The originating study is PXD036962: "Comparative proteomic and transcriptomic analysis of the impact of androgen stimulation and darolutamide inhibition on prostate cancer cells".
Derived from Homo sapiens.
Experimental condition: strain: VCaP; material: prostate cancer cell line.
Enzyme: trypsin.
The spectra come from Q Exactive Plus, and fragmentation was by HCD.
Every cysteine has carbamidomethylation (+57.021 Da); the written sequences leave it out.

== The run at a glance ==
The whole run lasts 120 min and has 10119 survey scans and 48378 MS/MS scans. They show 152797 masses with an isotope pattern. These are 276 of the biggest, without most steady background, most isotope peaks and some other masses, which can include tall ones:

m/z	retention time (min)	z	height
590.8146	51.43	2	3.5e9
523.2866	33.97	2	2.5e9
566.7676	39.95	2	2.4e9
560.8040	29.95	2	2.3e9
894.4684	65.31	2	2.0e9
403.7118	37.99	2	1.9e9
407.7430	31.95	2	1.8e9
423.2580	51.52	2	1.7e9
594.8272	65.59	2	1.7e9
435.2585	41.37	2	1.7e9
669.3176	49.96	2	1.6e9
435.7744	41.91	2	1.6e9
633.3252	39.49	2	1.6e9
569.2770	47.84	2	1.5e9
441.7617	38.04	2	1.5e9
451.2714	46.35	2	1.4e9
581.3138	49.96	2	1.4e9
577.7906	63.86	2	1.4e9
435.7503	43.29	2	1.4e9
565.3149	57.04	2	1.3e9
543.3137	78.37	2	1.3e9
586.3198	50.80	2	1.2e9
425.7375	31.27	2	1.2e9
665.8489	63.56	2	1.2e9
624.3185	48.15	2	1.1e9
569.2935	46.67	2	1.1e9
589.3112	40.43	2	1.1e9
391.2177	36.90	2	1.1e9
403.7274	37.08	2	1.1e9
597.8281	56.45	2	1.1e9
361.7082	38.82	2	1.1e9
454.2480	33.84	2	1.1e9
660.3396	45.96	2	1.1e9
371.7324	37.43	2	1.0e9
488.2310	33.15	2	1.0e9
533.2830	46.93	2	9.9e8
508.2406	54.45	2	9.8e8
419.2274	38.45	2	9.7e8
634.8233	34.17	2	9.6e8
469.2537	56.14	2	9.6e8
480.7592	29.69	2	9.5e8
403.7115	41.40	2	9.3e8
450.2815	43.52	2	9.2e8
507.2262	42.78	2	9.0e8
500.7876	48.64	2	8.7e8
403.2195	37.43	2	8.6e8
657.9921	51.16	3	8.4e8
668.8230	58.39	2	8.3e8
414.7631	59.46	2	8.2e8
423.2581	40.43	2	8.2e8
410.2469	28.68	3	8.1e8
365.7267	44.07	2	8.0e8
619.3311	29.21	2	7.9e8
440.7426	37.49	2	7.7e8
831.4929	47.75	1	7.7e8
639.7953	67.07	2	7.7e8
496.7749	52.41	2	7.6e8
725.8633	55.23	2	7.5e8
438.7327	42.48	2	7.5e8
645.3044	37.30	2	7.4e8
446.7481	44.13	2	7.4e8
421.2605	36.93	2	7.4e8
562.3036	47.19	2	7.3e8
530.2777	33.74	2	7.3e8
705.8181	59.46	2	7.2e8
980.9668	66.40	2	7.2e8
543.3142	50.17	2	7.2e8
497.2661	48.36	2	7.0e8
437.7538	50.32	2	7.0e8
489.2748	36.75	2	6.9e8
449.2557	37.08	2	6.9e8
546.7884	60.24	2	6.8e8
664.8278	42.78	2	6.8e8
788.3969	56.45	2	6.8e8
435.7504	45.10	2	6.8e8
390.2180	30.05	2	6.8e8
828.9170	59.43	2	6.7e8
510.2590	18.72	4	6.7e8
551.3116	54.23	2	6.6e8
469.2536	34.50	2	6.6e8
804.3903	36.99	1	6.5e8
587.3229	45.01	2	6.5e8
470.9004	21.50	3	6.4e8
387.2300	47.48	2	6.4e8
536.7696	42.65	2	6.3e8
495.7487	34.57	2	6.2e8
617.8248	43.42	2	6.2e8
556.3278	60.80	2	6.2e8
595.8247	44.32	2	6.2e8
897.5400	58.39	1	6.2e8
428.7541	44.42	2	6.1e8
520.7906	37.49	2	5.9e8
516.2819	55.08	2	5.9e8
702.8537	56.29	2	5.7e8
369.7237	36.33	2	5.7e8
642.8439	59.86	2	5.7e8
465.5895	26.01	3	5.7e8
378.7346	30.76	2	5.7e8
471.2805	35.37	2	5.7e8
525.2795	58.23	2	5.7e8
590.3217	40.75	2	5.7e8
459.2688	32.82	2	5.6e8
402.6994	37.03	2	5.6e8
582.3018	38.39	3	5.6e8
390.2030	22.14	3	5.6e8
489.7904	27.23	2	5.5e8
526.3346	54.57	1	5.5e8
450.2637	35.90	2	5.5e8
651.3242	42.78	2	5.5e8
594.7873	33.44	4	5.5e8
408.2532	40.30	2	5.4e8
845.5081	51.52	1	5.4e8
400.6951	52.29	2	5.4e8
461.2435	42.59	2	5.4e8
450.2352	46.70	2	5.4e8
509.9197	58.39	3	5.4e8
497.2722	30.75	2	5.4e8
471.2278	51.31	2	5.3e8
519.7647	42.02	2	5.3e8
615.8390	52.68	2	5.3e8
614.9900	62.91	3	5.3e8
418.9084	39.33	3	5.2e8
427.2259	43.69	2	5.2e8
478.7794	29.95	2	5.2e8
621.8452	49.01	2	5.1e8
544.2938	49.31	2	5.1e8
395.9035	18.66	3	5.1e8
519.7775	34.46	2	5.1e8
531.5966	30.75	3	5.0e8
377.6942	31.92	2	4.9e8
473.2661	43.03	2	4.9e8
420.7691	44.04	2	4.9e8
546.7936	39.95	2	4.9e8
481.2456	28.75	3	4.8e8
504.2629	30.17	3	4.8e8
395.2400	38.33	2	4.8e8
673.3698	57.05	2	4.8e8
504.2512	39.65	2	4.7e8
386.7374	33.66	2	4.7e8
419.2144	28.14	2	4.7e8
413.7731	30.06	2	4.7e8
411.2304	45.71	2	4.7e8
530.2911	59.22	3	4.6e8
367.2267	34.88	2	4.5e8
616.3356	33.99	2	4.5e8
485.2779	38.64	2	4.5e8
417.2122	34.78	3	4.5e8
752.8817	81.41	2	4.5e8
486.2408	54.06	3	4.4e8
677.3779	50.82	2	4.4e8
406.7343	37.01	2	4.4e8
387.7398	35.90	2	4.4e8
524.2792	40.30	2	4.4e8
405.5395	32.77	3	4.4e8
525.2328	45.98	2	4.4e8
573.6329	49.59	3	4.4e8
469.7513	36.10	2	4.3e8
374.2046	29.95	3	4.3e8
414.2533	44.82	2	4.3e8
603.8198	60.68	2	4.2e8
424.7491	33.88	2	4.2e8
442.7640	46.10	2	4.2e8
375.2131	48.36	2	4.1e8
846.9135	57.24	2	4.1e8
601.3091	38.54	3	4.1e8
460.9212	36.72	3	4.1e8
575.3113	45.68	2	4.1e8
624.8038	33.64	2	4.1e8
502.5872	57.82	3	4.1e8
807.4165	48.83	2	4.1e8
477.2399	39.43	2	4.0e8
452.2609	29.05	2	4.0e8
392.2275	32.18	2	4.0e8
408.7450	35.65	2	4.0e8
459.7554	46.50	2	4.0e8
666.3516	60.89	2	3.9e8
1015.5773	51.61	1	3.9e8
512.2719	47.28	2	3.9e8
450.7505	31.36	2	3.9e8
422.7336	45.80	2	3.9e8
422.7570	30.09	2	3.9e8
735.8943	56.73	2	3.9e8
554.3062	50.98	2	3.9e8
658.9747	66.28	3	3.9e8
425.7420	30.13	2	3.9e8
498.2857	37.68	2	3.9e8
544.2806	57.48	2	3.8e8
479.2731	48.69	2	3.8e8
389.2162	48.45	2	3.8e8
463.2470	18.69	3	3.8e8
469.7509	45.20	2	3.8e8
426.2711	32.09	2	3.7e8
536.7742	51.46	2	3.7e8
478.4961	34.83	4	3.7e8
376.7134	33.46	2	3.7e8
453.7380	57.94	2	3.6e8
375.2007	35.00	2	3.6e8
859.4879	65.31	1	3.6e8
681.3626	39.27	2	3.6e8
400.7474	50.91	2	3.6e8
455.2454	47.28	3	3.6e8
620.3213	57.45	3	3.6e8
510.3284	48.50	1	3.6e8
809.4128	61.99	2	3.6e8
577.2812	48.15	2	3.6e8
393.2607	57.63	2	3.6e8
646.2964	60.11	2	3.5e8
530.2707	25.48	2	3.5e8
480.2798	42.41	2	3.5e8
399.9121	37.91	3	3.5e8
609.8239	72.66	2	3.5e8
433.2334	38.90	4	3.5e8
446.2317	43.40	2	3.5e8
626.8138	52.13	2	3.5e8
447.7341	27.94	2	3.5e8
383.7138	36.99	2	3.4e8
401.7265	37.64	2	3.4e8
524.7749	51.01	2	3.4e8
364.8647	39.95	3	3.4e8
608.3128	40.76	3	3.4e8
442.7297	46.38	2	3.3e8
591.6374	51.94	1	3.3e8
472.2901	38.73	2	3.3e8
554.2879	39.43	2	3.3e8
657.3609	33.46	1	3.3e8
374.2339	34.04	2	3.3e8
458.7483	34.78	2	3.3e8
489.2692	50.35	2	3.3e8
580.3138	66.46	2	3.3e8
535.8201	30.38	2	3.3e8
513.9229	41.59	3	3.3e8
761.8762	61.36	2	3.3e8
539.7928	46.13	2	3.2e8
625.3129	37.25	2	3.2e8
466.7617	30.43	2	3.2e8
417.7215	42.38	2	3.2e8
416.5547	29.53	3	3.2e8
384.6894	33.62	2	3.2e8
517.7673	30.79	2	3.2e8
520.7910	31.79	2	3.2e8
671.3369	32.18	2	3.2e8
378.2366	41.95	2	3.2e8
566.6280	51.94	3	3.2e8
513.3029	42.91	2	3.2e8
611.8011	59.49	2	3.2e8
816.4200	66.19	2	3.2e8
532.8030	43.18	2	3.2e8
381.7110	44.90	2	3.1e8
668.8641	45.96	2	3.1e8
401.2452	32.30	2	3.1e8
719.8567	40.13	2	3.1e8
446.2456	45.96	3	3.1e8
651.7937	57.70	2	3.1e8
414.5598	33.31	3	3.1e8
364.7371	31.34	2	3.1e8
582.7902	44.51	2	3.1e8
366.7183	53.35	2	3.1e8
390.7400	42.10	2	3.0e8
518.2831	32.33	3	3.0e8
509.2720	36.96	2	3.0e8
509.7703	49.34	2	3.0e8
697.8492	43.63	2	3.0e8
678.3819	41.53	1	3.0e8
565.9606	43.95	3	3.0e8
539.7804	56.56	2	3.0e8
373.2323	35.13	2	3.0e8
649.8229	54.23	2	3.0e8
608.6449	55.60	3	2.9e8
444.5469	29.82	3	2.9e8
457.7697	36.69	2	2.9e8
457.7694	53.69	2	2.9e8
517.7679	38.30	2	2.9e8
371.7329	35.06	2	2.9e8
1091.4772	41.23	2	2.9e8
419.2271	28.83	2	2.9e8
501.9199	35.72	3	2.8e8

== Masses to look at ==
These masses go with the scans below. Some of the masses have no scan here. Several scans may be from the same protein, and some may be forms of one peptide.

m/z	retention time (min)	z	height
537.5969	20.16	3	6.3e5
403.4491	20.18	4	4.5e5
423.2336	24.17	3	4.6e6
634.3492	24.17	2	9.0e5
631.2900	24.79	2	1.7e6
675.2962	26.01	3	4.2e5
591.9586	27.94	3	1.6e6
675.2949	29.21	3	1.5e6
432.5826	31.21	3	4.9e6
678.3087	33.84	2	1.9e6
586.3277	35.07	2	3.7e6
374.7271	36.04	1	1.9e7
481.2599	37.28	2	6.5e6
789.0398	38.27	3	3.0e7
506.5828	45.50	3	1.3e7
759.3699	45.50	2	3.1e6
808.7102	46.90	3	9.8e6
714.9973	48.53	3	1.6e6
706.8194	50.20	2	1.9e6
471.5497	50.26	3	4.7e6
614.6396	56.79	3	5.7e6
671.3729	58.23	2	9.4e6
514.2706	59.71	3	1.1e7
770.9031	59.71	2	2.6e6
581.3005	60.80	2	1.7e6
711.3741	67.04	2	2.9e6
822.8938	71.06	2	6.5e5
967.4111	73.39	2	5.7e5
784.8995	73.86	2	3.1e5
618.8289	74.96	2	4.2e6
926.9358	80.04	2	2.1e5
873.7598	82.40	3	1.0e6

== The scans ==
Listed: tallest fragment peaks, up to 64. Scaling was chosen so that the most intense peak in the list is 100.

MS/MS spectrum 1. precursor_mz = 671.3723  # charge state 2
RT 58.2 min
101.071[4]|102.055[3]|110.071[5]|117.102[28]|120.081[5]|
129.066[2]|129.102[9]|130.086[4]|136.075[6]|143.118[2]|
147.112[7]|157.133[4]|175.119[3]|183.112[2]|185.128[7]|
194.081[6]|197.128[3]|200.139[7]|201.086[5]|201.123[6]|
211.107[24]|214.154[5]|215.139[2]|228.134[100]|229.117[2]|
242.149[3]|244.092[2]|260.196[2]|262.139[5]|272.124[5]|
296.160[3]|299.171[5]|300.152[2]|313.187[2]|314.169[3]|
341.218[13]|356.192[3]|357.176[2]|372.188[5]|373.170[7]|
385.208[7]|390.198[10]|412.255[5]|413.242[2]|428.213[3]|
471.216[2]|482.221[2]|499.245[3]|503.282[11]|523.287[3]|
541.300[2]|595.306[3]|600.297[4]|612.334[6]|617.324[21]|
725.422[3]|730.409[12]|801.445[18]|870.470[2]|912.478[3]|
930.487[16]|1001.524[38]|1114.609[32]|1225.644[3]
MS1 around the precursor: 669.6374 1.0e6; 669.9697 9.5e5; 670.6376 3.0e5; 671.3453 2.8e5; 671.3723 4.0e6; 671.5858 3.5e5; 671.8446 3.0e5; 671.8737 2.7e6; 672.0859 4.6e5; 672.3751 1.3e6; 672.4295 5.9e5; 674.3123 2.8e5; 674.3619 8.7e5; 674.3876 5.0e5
Annotated peaks: 101.071 = imm(Q), 102.055 = imm(E), 129.102 = y1-H2O, 130.086 = y1-NH3, 147.112 = y1, 157.133 = int. IA-CO, 185.128 = int. IA, 200.139 = a2, 201.086 = int. AE, 211.107 = b2-NH3, 214.154 = int. QI-CO, 228.134 = b2, 242.149 = int. QI, 244.092 = int. QD, 262.139 = y2, 272.124 = int. AEA, 296.160 = int. IAE-H2O, 299.171 = int. AIN, 313.187 = int. QIA, 314.169 = int. IAE, 341.218 = b3, 356.192 = int. NLQ, 357.176 = int. LQD, 372.188 = y3-H2O, 373.170 = y3-NH3, 385.208 = int. IAEA, 390.198 = y3, 412.255 = b4, 428.213 = int. EAIN, 471.216 = int. NLQD, 503.282 = y4, 523.287 = b5-H2O, 541.300 = b5, 595.306 = b6-NH3, 600.297 = y5-NH3, 612.334 = b6, 617.324 = y5, 725.422 = b7, 730.409 = y6, 801.445 = y7, 912.478 = y8-H2O, 930.487 = y8, 1001.524 = y9, 1114.609 = y10, 1225.644 = y11-NH3
Call: VQIAEAINLQDK, 99%
Source protein: GTPase-activating protein and VPS9 domain-containing protein 1 (GAPVD1, Q14C86)

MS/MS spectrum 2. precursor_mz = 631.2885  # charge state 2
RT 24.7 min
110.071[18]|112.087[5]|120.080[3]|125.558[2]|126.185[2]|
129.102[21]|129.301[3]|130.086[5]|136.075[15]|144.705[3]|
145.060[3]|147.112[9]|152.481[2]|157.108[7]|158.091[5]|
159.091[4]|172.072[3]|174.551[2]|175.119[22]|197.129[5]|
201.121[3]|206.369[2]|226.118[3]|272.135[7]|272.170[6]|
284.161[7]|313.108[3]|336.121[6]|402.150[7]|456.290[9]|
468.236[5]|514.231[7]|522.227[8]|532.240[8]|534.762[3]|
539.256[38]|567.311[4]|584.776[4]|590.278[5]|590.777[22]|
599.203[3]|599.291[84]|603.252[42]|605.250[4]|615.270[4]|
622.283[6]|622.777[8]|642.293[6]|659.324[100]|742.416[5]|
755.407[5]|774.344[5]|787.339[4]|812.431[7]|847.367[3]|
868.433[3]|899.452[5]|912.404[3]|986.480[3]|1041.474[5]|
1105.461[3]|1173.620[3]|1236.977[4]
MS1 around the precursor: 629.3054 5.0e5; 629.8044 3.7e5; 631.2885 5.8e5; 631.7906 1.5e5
Annotated peaks: 112.087 = imm(R-NH3), 157.108 = y1-H2O, 158.091 = y1-NH3, 159.091 = imm(W), 175.119 = y1, 272.135 = y2-NH3, 539.256 = b5-CH4SO, 599.291 = precursor-CH4SO++, 603.252 = b5, 622.283 = precursor-H2O++, 622.777 = precursor-NH3++, 642.293 = y5-NH3, 659.324 = y5, 774.344 = y6, 787.339 = b7, 1041.474 = y9-CH4SO, 1105.461 = y9
Call: RPM[Oxidation]SDPSWNR, 98%
Source protein: GTPase-activating protein and VPS9 domain-containing protein 1 (GAPVD1, Q14C86)

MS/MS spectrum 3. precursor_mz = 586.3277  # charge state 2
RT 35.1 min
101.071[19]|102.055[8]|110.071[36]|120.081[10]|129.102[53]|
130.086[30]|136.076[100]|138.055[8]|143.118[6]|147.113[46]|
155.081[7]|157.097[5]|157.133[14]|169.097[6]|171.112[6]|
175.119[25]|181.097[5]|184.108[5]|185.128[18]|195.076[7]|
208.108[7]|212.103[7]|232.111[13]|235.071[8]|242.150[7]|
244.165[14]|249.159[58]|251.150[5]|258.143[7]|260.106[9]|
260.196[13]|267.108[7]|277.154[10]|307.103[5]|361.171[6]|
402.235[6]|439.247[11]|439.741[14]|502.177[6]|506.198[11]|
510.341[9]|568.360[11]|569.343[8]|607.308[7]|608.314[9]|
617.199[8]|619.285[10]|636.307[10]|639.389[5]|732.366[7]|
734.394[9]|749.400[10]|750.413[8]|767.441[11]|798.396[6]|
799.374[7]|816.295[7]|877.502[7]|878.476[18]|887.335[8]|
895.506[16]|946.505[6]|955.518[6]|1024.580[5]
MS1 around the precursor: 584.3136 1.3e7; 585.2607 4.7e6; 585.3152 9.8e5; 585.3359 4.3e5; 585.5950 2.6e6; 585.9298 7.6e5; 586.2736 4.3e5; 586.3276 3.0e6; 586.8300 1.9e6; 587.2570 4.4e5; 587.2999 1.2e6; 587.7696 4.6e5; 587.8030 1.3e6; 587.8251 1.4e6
Annotated peaks: 101.071 = imm(Q), 102.055 = imm(E), 110.071 = imm(H), 129.102 = y1-H2O, 130.086 = y1-NH3, 136.076 = imm(Y), 147.113 = y1, 242.150 = int. LQ, 249.159 = a2, 251.150 = int. HI, 260.196 = y2, 267.108 = int. EH, 277.154 = b2, 439.247 = y7-H2O++, 439.741 = y7-NH3++, 510.341 = y4, 639.389 = y5, 750.413 = y6-NH3, 767.441 = y6, 799.374 = b6, 878.476 = y7-NH3, 895.506 = y7
Call: YLQQEHIIK, 99%
Source protein: Coiled-coil domain-containing protein 186 (CCDC186, Q7Z3E2)

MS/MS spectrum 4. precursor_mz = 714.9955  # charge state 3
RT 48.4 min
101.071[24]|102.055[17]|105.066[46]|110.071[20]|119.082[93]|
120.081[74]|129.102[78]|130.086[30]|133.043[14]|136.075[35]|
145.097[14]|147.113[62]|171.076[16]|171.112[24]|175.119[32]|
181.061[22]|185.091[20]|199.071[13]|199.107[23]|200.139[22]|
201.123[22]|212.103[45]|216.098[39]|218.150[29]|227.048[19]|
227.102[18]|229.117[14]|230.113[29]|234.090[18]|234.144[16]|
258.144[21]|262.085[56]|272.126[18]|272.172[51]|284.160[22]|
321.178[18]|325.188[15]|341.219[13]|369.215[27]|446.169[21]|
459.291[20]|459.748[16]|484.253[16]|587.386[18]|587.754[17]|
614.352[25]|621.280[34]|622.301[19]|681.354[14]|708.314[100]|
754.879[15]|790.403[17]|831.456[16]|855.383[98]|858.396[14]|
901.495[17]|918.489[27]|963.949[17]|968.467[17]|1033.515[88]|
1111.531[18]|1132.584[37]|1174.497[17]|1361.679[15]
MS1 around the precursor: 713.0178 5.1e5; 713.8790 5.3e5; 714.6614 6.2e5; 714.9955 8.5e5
Annotated peaks: 102.055 = imm(E), 120.081 = imm(F), 129.102 = y1-H2O, 130.086 = y1-NH3, 133.043 = imm(C(cam)), 147.113 = y1, 171.112 = a2, 199.107 = b2, 234.144 = y2, 321.178 = y3, 587.754 = b10++, 621.280 = y6, 708.314 = y7, 855.383 = y8, 968.467 = y9, 1174.497 = b10
Call: TPELKEDSCNLFSGNESSK picked at isotope +1, 90%
Source protein: Coiled-coil domain-containing protein 186 (CCDC186, Q7Z3E2)

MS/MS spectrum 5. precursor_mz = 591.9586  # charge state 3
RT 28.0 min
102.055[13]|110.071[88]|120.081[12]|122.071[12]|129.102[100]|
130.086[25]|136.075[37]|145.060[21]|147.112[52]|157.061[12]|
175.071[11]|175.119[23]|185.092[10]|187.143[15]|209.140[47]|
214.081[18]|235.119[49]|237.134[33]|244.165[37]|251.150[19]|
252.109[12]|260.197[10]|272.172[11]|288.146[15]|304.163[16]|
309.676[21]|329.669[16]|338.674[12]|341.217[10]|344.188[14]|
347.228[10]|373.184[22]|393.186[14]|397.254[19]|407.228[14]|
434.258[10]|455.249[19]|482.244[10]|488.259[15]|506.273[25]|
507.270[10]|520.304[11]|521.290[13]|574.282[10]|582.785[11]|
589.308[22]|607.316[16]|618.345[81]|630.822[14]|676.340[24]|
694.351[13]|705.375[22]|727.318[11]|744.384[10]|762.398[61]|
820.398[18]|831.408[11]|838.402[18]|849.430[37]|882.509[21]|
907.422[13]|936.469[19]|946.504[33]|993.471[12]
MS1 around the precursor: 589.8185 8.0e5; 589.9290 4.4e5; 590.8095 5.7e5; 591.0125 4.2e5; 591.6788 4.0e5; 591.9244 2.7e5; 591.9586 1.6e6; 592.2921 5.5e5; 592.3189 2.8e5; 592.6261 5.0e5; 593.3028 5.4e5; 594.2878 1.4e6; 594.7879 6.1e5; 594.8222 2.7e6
Annotated peaks: 110.071 = imm(H), 129.102 = y1-H2O, 130.086 = y1-NH3, 145.060 = int. SG, 147.112 = y1, 157.061 = int. SS-H2O, 175.071 = int. SS, 185.092 = int. SP, 235.119 = b2, 260.197 = y2, 288.146 = b3-H2O, 304.163 = b6++, 309.676 = y6++, 338.674 = b7-H2O++, 344.188 = y7-H2O++, 347.228 = y3, 393.186 = b4, 434.258 = y4, 488.259 = b5-H2O, 506.273 = b5, 521.290 = y5, 589.308 = b6-H2O, 607.316 = b6, 618.345 = y6, 676.340 = b7-H2O, 694.351 = b7, 705.375 = y7, 744.384 = y8-H2O, 762.398 = y8, 820.398 = b9-H2O, 838.402 = b9, 849.430 = y9, 907.422 = b10-H2O, 936.469 = y10
Call: HPASLTSSGSSGSPSSSIK, 99%
Source protein: Protein TANC1 (TANC1, Q9C0D5)

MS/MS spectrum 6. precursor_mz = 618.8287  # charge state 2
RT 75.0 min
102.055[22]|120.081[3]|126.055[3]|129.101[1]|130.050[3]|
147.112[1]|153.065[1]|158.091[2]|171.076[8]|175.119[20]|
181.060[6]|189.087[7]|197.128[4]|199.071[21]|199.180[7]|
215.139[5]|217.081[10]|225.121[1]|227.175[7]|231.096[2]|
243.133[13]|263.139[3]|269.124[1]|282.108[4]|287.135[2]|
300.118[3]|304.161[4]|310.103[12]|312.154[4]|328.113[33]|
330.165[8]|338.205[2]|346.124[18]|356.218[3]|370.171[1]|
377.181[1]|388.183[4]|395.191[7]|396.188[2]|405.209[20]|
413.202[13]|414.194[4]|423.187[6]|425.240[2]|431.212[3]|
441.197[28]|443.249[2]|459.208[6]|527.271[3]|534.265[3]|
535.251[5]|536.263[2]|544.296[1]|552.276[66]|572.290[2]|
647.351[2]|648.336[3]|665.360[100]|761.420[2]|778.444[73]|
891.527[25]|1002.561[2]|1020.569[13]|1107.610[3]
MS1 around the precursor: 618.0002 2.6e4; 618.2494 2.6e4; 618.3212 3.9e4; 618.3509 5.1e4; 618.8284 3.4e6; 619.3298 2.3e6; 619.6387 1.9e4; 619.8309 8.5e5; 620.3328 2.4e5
Annotated peaks: 102.055 = a1, 120.081 = imm(F), 158.091 = y1-NH3, 175.119 = y1, 189.087 = a2, 199.071 = b2-H2O, 199.180 = int. LL-CO, 215.139 = int. EL-CO, 217.081 = b2, 225.121 = int. EL-H2O, 227.175 = int. LL, 231.096 = int. TE, 243.133 = int. EL, 287.135 = y2-NH3, 304.161 = y2, 312.154 = int. SEL-H2O, 328.113 = b3-H2O, 330.165 = int. SEL, 338.205 = int. ELL-H2O, 346.124 = b3, 356.218 = int. ELL, 388.183 = y3-NH3, 405.209 = y3, 431.212 = a4, 441.197 = b4-H2O, 443.249 = int. SELL, 459.208 = b4, 534.265 = y4-H2O, 535.251 = y4-NH3, 544.296 = a5, 552.276 = y4, 572.290 = b5, 647.351 = y5-H2O, 648.336 = y5-NH3, 665.360 = y5, 761.420 = y6-NH3, 778.444 = y6, 891.527 = y7, 1002.561 = y8-H2O, 1020.569 = y8, 1107.610 = y9
Call: ESELLLFTER, 99%
Source protein: Coiled-coil domain-containing protein 186 (CCDC186, Q7Z3E2)

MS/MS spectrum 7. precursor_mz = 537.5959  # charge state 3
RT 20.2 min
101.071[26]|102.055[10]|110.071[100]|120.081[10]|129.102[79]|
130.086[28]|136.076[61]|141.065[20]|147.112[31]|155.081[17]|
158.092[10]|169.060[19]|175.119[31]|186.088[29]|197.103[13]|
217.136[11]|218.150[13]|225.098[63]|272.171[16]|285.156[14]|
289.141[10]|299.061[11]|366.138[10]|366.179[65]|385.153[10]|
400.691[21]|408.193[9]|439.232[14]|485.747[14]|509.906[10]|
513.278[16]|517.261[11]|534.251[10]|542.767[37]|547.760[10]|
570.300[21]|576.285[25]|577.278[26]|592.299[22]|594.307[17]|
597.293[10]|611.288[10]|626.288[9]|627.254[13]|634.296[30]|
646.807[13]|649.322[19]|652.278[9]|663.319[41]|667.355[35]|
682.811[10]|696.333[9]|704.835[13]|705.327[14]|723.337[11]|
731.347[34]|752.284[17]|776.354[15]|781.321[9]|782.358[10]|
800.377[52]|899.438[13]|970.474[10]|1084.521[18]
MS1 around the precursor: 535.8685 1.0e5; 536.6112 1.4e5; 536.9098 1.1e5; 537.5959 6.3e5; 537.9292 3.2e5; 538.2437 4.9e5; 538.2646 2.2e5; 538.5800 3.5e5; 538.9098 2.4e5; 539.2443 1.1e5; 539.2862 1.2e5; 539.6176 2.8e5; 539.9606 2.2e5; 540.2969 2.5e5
Annotated peaks: 101.071 = imm(Q), 110.071 = imm(H), 136.076 = imm(Y), 158.092 = a2, 169.060 = b2-NH3, 175.119 = y1, 186.088 = b2, 197.103 = int. HS-CO, 225.098 = int. HS, 285.156 = int. VNA, 400.691 = y6++, 439.232 = y3, 485.747 = y8++, 534.251 = y9-NH3++, 542.767 = y9++, 576.285 = y4, 592.299 = y10++, 649.322 = y11++, 663.319 = y5, 704.835 = y12-NH3++, 782.358 = y6-H2O, 800.377 = y6, 899.438 = y7, 970.474 = y8, 1084.521 = y9
Call: ANQNVNAVHSHYTR, 99%
Source protein: Probable JmjC domain-containing histone demethylation protein 2C (JMJD1C, Q15652)

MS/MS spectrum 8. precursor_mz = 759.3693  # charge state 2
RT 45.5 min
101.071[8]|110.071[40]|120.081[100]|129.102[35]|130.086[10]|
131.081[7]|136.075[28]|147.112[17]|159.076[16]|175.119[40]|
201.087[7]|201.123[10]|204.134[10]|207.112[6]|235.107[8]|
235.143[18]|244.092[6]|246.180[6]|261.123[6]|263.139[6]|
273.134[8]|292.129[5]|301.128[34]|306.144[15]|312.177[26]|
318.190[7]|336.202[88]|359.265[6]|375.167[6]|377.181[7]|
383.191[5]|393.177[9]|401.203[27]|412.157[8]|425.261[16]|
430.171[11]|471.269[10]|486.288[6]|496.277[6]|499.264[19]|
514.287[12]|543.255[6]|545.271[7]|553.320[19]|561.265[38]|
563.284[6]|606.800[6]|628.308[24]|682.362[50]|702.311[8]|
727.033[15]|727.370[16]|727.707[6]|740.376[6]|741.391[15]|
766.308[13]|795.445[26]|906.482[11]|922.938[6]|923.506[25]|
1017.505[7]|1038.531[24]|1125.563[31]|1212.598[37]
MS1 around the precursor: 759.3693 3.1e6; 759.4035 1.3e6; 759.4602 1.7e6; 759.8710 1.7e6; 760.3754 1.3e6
Annotated peaks: 101.071 = imm(Q), 110.071 = imm(H), 120.081 = imm(F), 131.081 = a2, 159.076 = b2, 175.119 = y1, 207.112 = int. FS-CO, 235.107 = int. FS, 244.092 = int. DQ, 292.129 = int. GFS, 306.144 = b3, 312.177 = y2, 375.167 = b4-H2O, 393.177 = b4, 425.261 = y3, 553.320 = y4, 563.284 = y9++, 606.800 = y10++, 682.362 = y5, 795.445 = y6, 906.482 = y7-NH3, 923.506 = y7, 1038.531 = y8, 1125.563 = y9, 1212.598 = y10
Call: TGFSSDQIEQLHR, 99%
Source protein: Calcineurin B homologous protein 3 (TESC, Q96BS2)

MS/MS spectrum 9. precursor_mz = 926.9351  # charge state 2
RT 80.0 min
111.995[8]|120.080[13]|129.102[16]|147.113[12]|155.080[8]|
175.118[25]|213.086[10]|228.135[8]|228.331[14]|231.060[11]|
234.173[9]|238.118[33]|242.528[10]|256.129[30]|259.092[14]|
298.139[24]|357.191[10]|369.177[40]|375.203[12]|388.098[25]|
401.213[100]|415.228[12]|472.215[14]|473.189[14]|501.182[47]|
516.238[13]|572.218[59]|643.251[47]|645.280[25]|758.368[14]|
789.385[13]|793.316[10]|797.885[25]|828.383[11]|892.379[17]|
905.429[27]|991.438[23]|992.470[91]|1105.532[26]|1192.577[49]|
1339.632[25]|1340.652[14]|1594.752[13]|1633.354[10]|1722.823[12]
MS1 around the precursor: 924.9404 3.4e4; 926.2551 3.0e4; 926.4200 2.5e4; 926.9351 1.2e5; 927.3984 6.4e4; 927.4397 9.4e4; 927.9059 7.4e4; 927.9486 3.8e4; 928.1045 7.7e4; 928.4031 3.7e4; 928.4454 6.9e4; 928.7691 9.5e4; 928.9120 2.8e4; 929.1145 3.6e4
Annotated peaks: 120.080 = imm(F), 155.080 = int. PG, 175.118 = y1, 213.086 = int. DP, 238.118 = int. PGT-H2O, 256.129 = int. PGT, 259.092 = b2, 401.213 = y3, 516.238 = y4, 645.280 = y5, 758.368 = y6, 789.385 = y14-NH3++, 797.885 = y14++, 905.429 = y7, 992.470 = y8, 1105.532 = y9, 1192.577 = y10, 1339.632 = y11, 1594.752 = y14
Call: EEPGTFSISFIEDPER, 99%
Source protein: Pleckstrin homology domain-containing family J member 1 (PLEKHJ1, Q9NW61)

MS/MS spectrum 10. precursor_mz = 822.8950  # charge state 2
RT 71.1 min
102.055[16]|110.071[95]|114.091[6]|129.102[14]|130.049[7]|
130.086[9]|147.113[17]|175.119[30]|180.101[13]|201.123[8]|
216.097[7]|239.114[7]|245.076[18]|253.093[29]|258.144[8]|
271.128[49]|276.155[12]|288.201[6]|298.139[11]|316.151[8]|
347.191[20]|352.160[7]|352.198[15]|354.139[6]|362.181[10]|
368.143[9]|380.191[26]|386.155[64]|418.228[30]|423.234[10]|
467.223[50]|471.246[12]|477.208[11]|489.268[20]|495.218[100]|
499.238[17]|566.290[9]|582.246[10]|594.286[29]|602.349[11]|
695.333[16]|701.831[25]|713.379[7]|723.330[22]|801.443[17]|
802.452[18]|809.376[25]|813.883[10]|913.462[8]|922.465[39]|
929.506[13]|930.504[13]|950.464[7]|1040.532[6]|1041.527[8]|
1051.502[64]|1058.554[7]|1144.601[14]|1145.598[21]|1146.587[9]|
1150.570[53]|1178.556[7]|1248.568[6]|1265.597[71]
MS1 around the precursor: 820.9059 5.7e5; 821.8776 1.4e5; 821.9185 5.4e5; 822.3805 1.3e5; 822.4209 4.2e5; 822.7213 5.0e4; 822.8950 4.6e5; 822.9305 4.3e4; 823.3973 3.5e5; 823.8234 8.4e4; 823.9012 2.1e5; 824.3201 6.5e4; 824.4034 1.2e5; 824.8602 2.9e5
Annotated peaks: 102.055 = imm(E), 110.071 = imm(H), 114.091 = a1, 175.119 = y1, 239.114 = int. TH, 253.093 = int. HD, 352.160 = int. HDV, 352.198 = a3, 354.139 = int. THD, 362.181 = b3-H2O, 380.191 = b3, 467.223 = y3, 477.208 = b4-H2O, 495.218 = b4, 566.290 = a5, 582.246 = y4, 594.286 = b5, 695.333 = y5, 701.831 = y11++, 723.330 = b6, 809.376 = y6, 813.883 = precursor-H2O++, 922.465 = y7, 1051.502 = y8, 1150.570 = y9, 1178.556 = b10, 1248.568 = y10-NH3, 1265.597 = y10
Call: [Formyl]-LTHDVELNLDYER, 85%; something else, 15%
Source protein: Transferrin receptor protein 1 (TFRC, P02786)

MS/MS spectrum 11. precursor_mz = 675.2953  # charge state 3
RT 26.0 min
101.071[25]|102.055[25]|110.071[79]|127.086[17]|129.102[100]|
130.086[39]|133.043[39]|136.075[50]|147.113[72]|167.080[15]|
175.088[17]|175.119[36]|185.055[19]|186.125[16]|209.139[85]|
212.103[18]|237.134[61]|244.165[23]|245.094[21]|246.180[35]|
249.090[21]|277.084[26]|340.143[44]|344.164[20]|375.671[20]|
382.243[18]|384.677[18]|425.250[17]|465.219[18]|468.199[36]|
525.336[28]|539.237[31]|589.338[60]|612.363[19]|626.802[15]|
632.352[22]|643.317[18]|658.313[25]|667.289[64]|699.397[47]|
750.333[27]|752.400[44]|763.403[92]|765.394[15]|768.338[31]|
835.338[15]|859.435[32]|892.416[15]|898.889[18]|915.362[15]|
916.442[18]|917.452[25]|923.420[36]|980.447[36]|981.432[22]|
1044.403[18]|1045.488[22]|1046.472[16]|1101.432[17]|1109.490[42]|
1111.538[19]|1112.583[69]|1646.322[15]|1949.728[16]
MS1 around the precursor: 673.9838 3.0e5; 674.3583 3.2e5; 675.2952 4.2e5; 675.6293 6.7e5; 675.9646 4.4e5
Annotated peaks: 101.071 = imm(Q), 102.055 = imm(E), 110.071 = imm(H), 129.102 = y1-H2O, 130.086 = y1-NH3, 133.043 = imm(C(cam)), 147.113 = y1, 175.088 = a2, 245.094 = int. PM[Oxidation], 246.180 = y2, 249.090 = int. TM[Oxidation], 277.084 = int. M[Oxidation]E, 340.143 = b3, 344.164 = int. PM[Oxidation]V, 375.671 = b7-H2O++, 384.677 = b7++, 465.219 = int. HQAQ, 468.199 = b4, 525.336 = y5-CH4SO, 539.237 = b5, 589.338 = y5, 667.289 = b6, 699.397 = y7-CH4SO, 750.333 = b7-H2O, 763.403 = y7, 768.338 = b7, 859.435 = y8-CH4SO, 915.362 = b8, 923.420 = y8, 980.447 = y9, 1044.403 = b9, 1045.488 = y10-CH4SO, 1101.432 = b10, 1109.490 = y10
Call: AMHQAQTM[Oxidation]EGCSSPM[Oxidation]VVK, 99%
Source protein: CUGBP Elav-like family member 1 (CELF1, Q92879)

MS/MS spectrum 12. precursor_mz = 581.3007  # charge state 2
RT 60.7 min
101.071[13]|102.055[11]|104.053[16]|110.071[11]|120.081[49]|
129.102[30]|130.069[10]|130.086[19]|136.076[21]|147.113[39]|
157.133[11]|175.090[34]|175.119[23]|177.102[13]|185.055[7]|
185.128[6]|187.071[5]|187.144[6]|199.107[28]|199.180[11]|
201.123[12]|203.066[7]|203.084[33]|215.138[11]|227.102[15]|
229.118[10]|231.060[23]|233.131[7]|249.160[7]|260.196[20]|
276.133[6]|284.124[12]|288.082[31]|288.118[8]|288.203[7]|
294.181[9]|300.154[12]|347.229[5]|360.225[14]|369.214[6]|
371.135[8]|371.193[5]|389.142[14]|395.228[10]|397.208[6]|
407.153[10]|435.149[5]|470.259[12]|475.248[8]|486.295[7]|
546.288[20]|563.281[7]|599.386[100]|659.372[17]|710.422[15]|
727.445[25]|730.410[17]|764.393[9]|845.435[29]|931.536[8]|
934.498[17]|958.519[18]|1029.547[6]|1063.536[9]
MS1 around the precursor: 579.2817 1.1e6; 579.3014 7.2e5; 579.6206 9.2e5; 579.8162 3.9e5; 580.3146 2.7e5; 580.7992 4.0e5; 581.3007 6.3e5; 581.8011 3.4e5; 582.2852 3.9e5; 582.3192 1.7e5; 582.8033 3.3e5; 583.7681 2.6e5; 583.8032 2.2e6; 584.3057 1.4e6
Annotated peaks: 101.071 = imm(Q), 120.081 = imm(F), 175.119 = y1, 203.066 = a2, 231.060 = b2, 288.082 = b3, 288.203 = y2, 407.153 = a4, 435.149 = b4, 599.386 = y5, 710.422 = y6-NH3, 727.445 = y6, 931.536 = y8
Call: DDGFQPTILR, 99%
Source protein: Coiled-coil domain-containing protein 71 (CCDC71, Q8IV32)

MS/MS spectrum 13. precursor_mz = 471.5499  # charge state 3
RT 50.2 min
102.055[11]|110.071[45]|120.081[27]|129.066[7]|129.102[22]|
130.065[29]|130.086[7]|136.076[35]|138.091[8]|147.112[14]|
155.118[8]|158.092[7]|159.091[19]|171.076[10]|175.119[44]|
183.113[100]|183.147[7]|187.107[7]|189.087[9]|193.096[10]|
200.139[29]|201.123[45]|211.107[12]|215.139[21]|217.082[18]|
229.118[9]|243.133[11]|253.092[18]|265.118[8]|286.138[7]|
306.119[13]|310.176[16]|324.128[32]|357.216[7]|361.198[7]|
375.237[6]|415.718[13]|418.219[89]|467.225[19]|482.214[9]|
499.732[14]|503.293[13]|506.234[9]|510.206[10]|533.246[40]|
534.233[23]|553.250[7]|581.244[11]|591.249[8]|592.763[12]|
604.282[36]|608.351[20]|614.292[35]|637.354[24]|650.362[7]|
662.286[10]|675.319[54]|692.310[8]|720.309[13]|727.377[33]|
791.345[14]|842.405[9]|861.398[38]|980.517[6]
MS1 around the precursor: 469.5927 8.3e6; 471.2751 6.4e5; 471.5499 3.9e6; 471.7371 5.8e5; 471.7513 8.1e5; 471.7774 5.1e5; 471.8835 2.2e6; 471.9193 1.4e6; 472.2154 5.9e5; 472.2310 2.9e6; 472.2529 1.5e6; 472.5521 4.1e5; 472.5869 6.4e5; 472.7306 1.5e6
Annotated peaks: 102.055 = a1, 110.071 = imm(H), 158.092 = y1-NH3, 159.091 = imm(W), 175.119 = y1, 201.123 = a2, 211.107 = b2-H2O, 229.118 = b2, 253.092 = int. DH, 286.138 = int. VAD, 324.128 = int. ADH, 361.198 = y2, 418.219 = y3, 499.732 = y8++, 510.206 = int. ADHW, 533.246 = y4, 534.233 = b5-H2O, 592.763 = y10++, 604.282 = y5, 675.319 = y6, 720.309 = b6-H2O, 791.345 = b7-H2O, 861.398 = y7
Call: EVADHWAADGWR, 99%
Source protein: Calmegin (CLGN, O14967)
Likely also present: TDLFYER, 2+, precursor 472.23. Ions: 217.082 = b2, 467.225 = y3, 614.292 = y4, 727.377 = y5, 842.405 = y6

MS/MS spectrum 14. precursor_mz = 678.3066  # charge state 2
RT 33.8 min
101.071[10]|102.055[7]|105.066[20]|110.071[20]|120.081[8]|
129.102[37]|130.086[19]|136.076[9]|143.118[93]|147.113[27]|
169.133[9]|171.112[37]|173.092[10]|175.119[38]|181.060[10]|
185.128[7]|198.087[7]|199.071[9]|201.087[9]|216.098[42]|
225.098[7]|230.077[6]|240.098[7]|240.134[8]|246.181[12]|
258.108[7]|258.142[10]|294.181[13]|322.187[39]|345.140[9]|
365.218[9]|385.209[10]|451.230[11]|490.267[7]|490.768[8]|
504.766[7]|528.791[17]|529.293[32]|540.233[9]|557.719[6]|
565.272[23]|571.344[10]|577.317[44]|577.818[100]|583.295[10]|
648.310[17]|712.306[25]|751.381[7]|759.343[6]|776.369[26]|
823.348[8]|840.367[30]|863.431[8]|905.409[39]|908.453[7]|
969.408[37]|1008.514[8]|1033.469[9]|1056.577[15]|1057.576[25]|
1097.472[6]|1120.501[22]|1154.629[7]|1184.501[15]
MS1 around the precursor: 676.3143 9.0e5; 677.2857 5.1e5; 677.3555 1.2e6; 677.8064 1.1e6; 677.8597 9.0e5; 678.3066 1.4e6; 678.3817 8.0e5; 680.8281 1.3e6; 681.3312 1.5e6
Annotated peaks: nothing assigned
Call: none found

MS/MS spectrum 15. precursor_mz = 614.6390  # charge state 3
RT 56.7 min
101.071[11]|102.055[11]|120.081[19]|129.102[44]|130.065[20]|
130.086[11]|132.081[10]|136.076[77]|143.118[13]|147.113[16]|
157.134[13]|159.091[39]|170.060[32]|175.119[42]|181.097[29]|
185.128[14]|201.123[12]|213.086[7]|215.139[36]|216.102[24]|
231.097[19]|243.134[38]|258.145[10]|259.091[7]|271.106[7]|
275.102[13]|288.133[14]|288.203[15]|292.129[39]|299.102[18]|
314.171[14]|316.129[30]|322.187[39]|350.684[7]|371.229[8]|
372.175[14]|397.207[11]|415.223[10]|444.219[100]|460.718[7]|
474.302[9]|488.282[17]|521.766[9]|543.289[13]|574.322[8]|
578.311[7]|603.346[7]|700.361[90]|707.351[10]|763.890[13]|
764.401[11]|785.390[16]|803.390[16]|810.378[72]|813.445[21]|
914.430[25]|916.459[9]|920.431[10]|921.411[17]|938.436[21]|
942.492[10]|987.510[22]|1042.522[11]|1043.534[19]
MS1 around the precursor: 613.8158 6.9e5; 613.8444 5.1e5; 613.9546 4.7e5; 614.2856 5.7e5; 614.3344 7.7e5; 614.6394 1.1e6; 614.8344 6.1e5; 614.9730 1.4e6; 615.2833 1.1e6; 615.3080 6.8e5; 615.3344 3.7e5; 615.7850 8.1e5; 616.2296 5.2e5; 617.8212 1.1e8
Annotated peaks: 101.071 = imm(Q), 102.055 = imm(E), 159.091 = imm(W), 175.119 = y1, 288.133 = a2, 316.129 = b2, 371.229 = int. ELK, 372.175 = int. EIE, 444.219 = y4, 521.766 = y9++, 543.289 = y5, 578.311 = y10++, 707.351 = y12++, 763.890 = y13++, 785.390 = y7, 914.430 = y8, 1042.522 = y9
Call: WEIEELKENQVPGDR, 99%
Source protein: Calmegin (CLGN, O14967)
Likely also present: LATELPDAELR, 2+, precursor 614.33. Ions: 185.128 = b2, 288.203 = y2, 488.282 = y4, 700.361 = y6, 813.445 = y7, 942.492 = y8, 1043.534 = y9

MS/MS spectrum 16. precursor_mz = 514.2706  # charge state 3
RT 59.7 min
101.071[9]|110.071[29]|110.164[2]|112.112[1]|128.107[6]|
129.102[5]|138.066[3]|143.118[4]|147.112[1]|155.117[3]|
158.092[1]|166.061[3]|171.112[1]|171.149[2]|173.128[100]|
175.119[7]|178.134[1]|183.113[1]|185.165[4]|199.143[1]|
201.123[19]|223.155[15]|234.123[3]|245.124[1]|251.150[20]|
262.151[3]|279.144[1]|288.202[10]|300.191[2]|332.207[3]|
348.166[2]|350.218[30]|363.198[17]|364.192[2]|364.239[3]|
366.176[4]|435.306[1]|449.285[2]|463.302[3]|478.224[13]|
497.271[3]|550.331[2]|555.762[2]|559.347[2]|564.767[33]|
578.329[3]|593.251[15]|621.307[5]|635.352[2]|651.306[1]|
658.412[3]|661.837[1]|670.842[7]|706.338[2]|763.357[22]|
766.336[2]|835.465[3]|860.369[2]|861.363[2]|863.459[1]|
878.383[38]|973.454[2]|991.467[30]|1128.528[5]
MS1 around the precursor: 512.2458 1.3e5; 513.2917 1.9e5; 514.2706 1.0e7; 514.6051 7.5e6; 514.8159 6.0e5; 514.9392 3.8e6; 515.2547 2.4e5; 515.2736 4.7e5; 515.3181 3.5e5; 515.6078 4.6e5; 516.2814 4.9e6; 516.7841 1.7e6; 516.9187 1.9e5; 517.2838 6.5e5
Annotated peaks: 110.071 = imm(H), 143.118 = int. GL-CO, 158.092 = y1-NH3, 171.112 = int. GL, 171.149 = int. VV-CO, 173.128 = a2, 175.119 = y1, 183.113 = b2-H2O, 199.143 = int. VV, 201.123 = b2, 223.155 = int. LH-CO, 245.124 = y2-NH3, 251.150 = int. LH, 262.151 = y2, 300.191 = b3, 350.218 = int. VLH, 363.198 = y3, 366.176 = int. HID, 449.285 = int. VVLH, 463.302 = int. VLHI, 478.224 = y4, 550.331 = b5, 555.762 = y10-H2O++, 564.767 = y10++, 593.251 = y5, 621.307 = y11++, 661.837 = y12-H2O++, 670.842 = y12++, 706.338 = y6, 763.357 = y7, 835.465 = b8, 860.369 = y8-H2O, 861.363 = y8-NH3, 878.383 = y8, 973.454 = y9-H2O, 991.467 = y9, 1128.528 = y10
Call: TVVLHIDGLDDTSR, 99%
Source protein: Armadillo repeat-containing protein 1 (ARMC1, Q9NVT9)

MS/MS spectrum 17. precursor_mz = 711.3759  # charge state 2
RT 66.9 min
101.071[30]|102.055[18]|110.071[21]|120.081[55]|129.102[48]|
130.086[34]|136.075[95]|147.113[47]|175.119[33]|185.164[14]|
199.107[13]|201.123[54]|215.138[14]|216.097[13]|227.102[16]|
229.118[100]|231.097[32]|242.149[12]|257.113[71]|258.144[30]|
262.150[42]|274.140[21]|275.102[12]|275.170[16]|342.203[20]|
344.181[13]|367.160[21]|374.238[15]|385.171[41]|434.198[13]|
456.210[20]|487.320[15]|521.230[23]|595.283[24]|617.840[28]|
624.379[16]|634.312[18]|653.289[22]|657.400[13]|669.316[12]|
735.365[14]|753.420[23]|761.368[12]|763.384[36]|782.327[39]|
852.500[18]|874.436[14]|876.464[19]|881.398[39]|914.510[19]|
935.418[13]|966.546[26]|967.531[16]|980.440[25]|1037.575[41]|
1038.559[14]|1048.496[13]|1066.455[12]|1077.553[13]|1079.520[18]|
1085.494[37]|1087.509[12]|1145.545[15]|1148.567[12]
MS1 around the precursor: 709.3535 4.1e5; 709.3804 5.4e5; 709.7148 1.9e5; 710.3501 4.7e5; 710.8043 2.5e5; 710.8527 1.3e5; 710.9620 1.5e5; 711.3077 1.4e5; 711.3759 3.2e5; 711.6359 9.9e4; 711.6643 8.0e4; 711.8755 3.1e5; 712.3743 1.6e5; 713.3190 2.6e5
Annotated peaks: 101.071 = imm(Q), 102.055 = imm(E), 110.071 = imm(H), 129.102 = y1-H2O, 130.086 = y1-NH3, 147.113 = y1, 229.118 = a2, 257.113 = b2, 258.144 = y2-NH3, 275.170 = y2, 367.160 = b3-H2O, 374.238 = y3, 385.171 = b3, 456.210 = b4, 487.320 = y4, 624.379 = y5, 669.316 = b6, 753.420 = y6, 852.500 = y7, 935.418 = b8, 966.546 = y8, 1037.575 = y9, 1048.496 = b9
Call: [Formyl]-DLQANVEHLVQK, 75%; something else, 25%
Source protein: ATP-dependent 6-phosphofructokinase, muscle type (PFKM, P08237), if the peptide is right

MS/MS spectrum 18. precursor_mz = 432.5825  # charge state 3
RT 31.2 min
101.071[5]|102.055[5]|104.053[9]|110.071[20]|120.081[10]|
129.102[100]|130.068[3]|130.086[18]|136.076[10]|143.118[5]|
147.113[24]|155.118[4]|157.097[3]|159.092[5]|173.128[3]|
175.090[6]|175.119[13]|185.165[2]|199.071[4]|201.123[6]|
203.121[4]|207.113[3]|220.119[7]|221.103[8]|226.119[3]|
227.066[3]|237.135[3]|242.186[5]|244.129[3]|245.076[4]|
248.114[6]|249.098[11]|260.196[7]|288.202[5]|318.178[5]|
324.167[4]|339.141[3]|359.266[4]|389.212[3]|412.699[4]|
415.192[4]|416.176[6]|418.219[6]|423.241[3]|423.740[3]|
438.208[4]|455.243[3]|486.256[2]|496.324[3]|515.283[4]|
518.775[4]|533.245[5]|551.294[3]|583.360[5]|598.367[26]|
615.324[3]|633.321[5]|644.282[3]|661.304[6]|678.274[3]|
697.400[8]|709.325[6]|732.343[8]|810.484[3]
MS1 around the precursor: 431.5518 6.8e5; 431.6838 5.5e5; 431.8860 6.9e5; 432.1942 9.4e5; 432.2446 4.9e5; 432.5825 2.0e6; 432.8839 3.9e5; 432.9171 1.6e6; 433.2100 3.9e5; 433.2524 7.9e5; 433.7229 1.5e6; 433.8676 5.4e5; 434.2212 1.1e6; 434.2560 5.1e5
Annotated peaks: 102.055 = imm(E), 110.071 = imm(H), 129.102 = y1-H2O, 130.086 = y1-NH3, 147.113 = y1, 242.186 = b2, 260.196 = y2, 324.167 = int. SHV, 339.141 = int. NSH, 359.266 = y3, 438.208 = int. NSHV, 486.256 = b4, 496.324 = y4, 518.775 = b9++, 583.360 = y5, 697.400 = y6, 810.484 = y7
Call: LKEDINSHVIK, 99%
Source protein: Coiled-coil domain-containing protein 186 (CCDC186, Q7Z3E2)

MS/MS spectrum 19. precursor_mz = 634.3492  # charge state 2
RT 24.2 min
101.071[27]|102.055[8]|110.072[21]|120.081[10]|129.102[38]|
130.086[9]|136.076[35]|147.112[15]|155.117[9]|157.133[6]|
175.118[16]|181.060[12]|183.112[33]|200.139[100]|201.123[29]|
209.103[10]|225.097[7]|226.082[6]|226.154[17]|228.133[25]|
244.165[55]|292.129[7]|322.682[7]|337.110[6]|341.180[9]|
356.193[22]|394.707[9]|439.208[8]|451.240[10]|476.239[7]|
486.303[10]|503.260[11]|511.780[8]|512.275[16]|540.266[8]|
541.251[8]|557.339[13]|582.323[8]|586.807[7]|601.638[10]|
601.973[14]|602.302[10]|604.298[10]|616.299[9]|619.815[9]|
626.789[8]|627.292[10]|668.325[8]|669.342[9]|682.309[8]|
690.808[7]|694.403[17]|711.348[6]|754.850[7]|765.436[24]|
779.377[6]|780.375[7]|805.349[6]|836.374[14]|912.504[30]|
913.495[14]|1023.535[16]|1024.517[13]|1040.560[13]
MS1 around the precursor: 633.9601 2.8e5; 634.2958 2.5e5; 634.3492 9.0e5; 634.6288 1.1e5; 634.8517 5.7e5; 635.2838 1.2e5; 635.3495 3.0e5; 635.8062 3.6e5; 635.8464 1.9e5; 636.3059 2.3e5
Annotated peaks: 101.071 = imm(Q), 110.072 = imm(H), 120.081 = imm(F), 129.102 = y1-H2O, 130.086 = y1-NH3, 147.112 = y1, 200.139 = a2, 209.103 = int. AH, 226.154 = y2-H2O, 228.133 = b2, 244.165 = y2, 356.193 = b3, 451.240 = int. HANK, 486.303 = y4, 503.260 = b4, 512.275 = y9-NH3++, 557.339 = y5, 694.403 = y6, 711.348 = b6, 765.436 = y7, 912.504 = y8, 1023.535 = y9-NH3, 1040.560 = y9
Call: NIQFAHANKPK, 99%
Source protein: Elongin-A (ELOA, Q14241)

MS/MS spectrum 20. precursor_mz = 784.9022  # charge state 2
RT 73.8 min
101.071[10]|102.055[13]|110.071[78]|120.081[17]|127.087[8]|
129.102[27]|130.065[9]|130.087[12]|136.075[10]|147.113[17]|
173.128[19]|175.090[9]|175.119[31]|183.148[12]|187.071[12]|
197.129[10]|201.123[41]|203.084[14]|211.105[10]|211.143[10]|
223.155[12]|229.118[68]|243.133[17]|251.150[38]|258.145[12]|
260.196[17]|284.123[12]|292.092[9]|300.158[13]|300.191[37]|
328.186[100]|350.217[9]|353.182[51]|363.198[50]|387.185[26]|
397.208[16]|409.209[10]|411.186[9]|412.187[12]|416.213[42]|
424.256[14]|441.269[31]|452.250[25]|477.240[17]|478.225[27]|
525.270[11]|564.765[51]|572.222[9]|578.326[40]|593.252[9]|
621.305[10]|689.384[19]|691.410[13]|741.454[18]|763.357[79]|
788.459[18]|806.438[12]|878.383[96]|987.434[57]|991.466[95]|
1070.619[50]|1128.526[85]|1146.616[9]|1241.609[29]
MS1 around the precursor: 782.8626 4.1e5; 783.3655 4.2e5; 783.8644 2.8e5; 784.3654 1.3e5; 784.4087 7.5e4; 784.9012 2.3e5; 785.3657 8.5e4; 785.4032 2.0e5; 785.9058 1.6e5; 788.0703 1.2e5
Against scan 16, the neutral mass is about 28.00 Da heavier. The peaks in common include scan 16's y4, y5, y7, y8, y9, y10, y10++ and y11++. Shifted by that mass: that scan's b2 to 229.118, b3 to 328.186, b5 to 578.326.
Annotated peaks: 102.055 = a1, 110.071 = imm(H), 175.119 = y1, 201.123 = a2, 211.105 = b2-H2O, 223.155 = int. LH-CO, 229.118 = b2, 251.150 = int. LH, 300.191 = a3, 328.186 = b3, 350.217 = int. VLH, 363.198 = y3, 441.269 = b4, 478.225 = y4, 564.765 = y10++, 578.326 = b5, 593.252 = y5, 621.305 = y11++, 691.410 = b6, 763.357 = y7, 806.438 = b7, 878.383 = y8, 991.466 = y9, 1128.526 = y10, 1241.609 = y11
Call: [Formyl]-TVVLHIDGLDDTSR, 80%; something else, 20%
Source protein: Armadillo repeat-containing protein 1 (ARMC1, Q9NVT9), if the peptide is right

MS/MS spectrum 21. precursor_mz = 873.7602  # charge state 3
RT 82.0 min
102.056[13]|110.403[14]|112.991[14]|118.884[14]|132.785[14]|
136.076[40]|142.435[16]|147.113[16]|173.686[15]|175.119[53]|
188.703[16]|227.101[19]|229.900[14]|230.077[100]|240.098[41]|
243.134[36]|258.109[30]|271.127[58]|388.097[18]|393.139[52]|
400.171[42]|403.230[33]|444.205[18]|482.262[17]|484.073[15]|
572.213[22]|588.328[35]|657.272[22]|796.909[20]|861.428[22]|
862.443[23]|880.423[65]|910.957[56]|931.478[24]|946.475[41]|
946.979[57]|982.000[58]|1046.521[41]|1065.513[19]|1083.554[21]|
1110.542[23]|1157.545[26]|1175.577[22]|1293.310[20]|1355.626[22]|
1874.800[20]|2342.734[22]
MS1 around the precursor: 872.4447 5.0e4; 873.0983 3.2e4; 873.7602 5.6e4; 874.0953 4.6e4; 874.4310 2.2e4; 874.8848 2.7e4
Annotated peaks: 102.056 = imm(E), 175.119 = y1, 240.098 = int. EQ-H2O, 243.134 = a2, 258.109 = int. EQ, 271.127 = b2, 400.171 = b3, 403.230 = y3, 657.272 = b5, 796.909 = y13++, 861.428 = y14++, 880.423 = y7, 910.957 = y15++, 946.475 = y16++, 946.979 = y16++ isotope, 982.000 = y17++, 1046.521 = y18++, 1110.542 = y19++, 1355.626 = b12
Call: [Formyl]-EIEQEAAVELSQLRDPQHDLDR, 85%; something else, 15%
Source protein: Cytochrome b-c1 complex subunit Rieske, mitochondrial (UQCRFS1, P47985)

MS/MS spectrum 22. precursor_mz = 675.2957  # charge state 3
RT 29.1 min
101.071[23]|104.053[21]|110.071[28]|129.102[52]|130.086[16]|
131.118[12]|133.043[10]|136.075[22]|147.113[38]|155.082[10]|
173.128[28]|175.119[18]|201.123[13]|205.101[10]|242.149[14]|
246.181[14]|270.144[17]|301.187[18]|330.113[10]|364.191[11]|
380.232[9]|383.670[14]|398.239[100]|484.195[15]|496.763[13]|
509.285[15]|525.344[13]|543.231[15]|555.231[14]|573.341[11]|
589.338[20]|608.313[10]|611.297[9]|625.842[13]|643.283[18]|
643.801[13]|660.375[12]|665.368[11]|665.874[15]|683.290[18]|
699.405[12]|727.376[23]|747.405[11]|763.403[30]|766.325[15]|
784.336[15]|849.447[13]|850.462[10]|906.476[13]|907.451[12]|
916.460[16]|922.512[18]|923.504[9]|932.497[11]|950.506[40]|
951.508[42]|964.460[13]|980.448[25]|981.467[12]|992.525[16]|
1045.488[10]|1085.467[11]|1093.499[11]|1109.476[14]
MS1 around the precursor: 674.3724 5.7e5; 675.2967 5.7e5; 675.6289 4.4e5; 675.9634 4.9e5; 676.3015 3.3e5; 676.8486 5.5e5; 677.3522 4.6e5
Annotated peaks: 101.071 = imm(Q), 104.053 = imm(M), 110.071 = imm(H), 129.102 = y1-H2O, 130.086 = y1-NH3, 133.043 = imm(C(cam)), 147.113 = y1, 155.082 = b2-CH4SO, 173.128 = y3++, 246.181 = y2, 383.670 = b7-H2O++, 484.195 = b4, 555.231 = b5, 573.341 = y5, 660.375 = y6, 683.290 = b6, 747.405 = y7, 766.325 = b7-H2O, 784.336 = b7, 964.460 = y9, 1093.499 = y10
Call: AM[Oxidation]HQAQTM[Oxidation]EGCSSPMVVK, 99%
Source protein: CUGBP Elav-like family member 1 (CELF1, Q92879)

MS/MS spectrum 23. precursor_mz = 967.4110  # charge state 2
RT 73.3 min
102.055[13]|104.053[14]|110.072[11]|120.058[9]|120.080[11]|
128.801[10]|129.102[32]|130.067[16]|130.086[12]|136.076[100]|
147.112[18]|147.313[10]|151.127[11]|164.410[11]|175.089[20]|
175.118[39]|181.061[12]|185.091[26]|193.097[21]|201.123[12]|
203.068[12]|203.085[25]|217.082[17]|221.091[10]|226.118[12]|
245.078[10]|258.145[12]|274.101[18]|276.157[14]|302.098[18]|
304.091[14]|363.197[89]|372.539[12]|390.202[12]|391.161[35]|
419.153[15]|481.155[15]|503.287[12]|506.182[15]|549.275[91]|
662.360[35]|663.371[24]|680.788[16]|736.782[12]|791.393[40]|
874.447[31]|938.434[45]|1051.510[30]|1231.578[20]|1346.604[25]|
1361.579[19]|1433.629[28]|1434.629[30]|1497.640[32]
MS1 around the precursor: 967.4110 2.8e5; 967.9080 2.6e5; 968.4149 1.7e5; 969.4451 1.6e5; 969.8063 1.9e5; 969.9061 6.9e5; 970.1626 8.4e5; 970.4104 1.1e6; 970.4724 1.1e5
Annotated peaks: 102.055 = a1, 104.053 = imm(M), 136.076 = imm(Y), 175.118 = y1, 193.097 = int. GY-CO, 217.082 = b2, 221.091 = int. GY, 245.078 = int. DE, 274.101 = b3, 363.197 = y3, 419.153 = b4-H2O, 481.155 = int. YSDD, 506.182 = b5-H2O, 549.275 = y4, 662.360 = y5, 791.393 = y6, 938.434 = y7, 1051.510 = y8, 1497.640 = y12
Call: ESGYSDDEIM[Oxidation]ELWSTR, 99%
Source protein: Pogo transposable element with ZNF domain (POGZ, Q7Z3K3)

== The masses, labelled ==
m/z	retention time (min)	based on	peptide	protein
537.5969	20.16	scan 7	ANQNVNAVHSHYTR	JMJD1C
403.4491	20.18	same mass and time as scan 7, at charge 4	ANQNVNAVHSHYTR	JMJD1C
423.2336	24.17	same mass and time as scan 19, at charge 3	NIQFAHANKPK	ELOA
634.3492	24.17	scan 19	NIQFAHANKPK	ELOA
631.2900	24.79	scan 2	RPM[Oxidation]SDPSWNR	GAPVD1
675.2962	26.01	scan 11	AMHQAQTM[Oxidation]EGCSSPM[Oxidation]VVK	CELF1
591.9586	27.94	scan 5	HPASLTSSGSSGSPSSSIK	TANC1
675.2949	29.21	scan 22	AM[Oxidation]HQAQTM[Oxidation]EGCSSPMVVK	CELF1
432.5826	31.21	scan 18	LKEDINSHVIK	CCDC186
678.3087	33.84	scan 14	unlabelled	-
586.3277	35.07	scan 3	YLQQEHIIK	CCDC186
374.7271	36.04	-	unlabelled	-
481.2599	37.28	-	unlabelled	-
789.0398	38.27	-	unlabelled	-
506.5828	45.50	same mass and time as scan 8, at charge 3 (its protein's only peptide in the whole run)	TGFSSDQIEQLHR	TESC (rests on one peptide)
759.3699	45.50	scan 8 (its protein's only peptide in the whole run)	TGFSSDQIEQLHR	TESC (rests on one peptide)
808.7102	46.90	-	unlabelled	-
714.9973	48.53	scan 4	TPELKEDSCNLFSGNESSK picked at isotope +1	CCDC186
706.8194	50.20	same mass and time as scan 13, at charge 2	EVADHWAADGWR	CLGN
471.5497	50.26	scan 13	EVADHWAADGWR	CLGN
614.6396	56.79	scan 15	WEIEELKENQVPGDR	CLGN
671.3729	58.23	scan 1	VQIAEAINLQDK	GAPVD1
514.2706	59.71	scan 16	TVVLHIDGLDDTSR	ARMC1
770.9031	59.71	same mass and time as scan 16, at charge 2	TVVLHIDGLDDTSR	ARMC1
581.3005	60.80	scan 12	DDGFQPTILR	CCDC71
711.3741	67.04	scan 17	[Formyl]-DLQANVEHLVQK (uncertain)	PFKM, if the peptide is right
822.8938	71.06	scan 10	[Formyl]-LTHDVELNLDYER	TFRC
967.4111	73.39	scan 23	ESGYSDDEIM[Oxidation]ELWSTR	POGZ
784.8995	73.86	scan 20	[Formyl]-TVVLHIDGLDDTSR (uncertain)	ARMC1, if the peptide is right
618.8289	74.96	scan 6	ESELLLFTER	CCDC186
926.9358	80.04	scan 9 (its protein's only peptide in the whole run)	EEPGTFSISFIEDPER	PLEKHJ1 (rests on one peptide)
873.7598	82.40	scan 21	[Formyl]-EIEQEAAVELSQLRDPQHDLDR	UQCRFS1

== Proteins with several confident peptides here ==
- Scans 1 and 2: 2 peptides of GTPase-activating protein and VPS9 domain-containing protein 1 (GAPVD1, Q14C86). These scans cover residues 911-920 and 1164-1175 of its 1478 residues.
- Scans 3, 4, 6 and 18: 4 peptides of Coiled-coil domain-containing protein 186 (CCDC186, Q7Z3E2). These scans cover residues 19-37, 202-210, 381-391 and 585-594 of its 898 residues.
- Scans 13 and 15: 2 peptides of Calmegin (CLGN, O14967). These scans cover residues 95-109 and 434-445 of its 610 residues.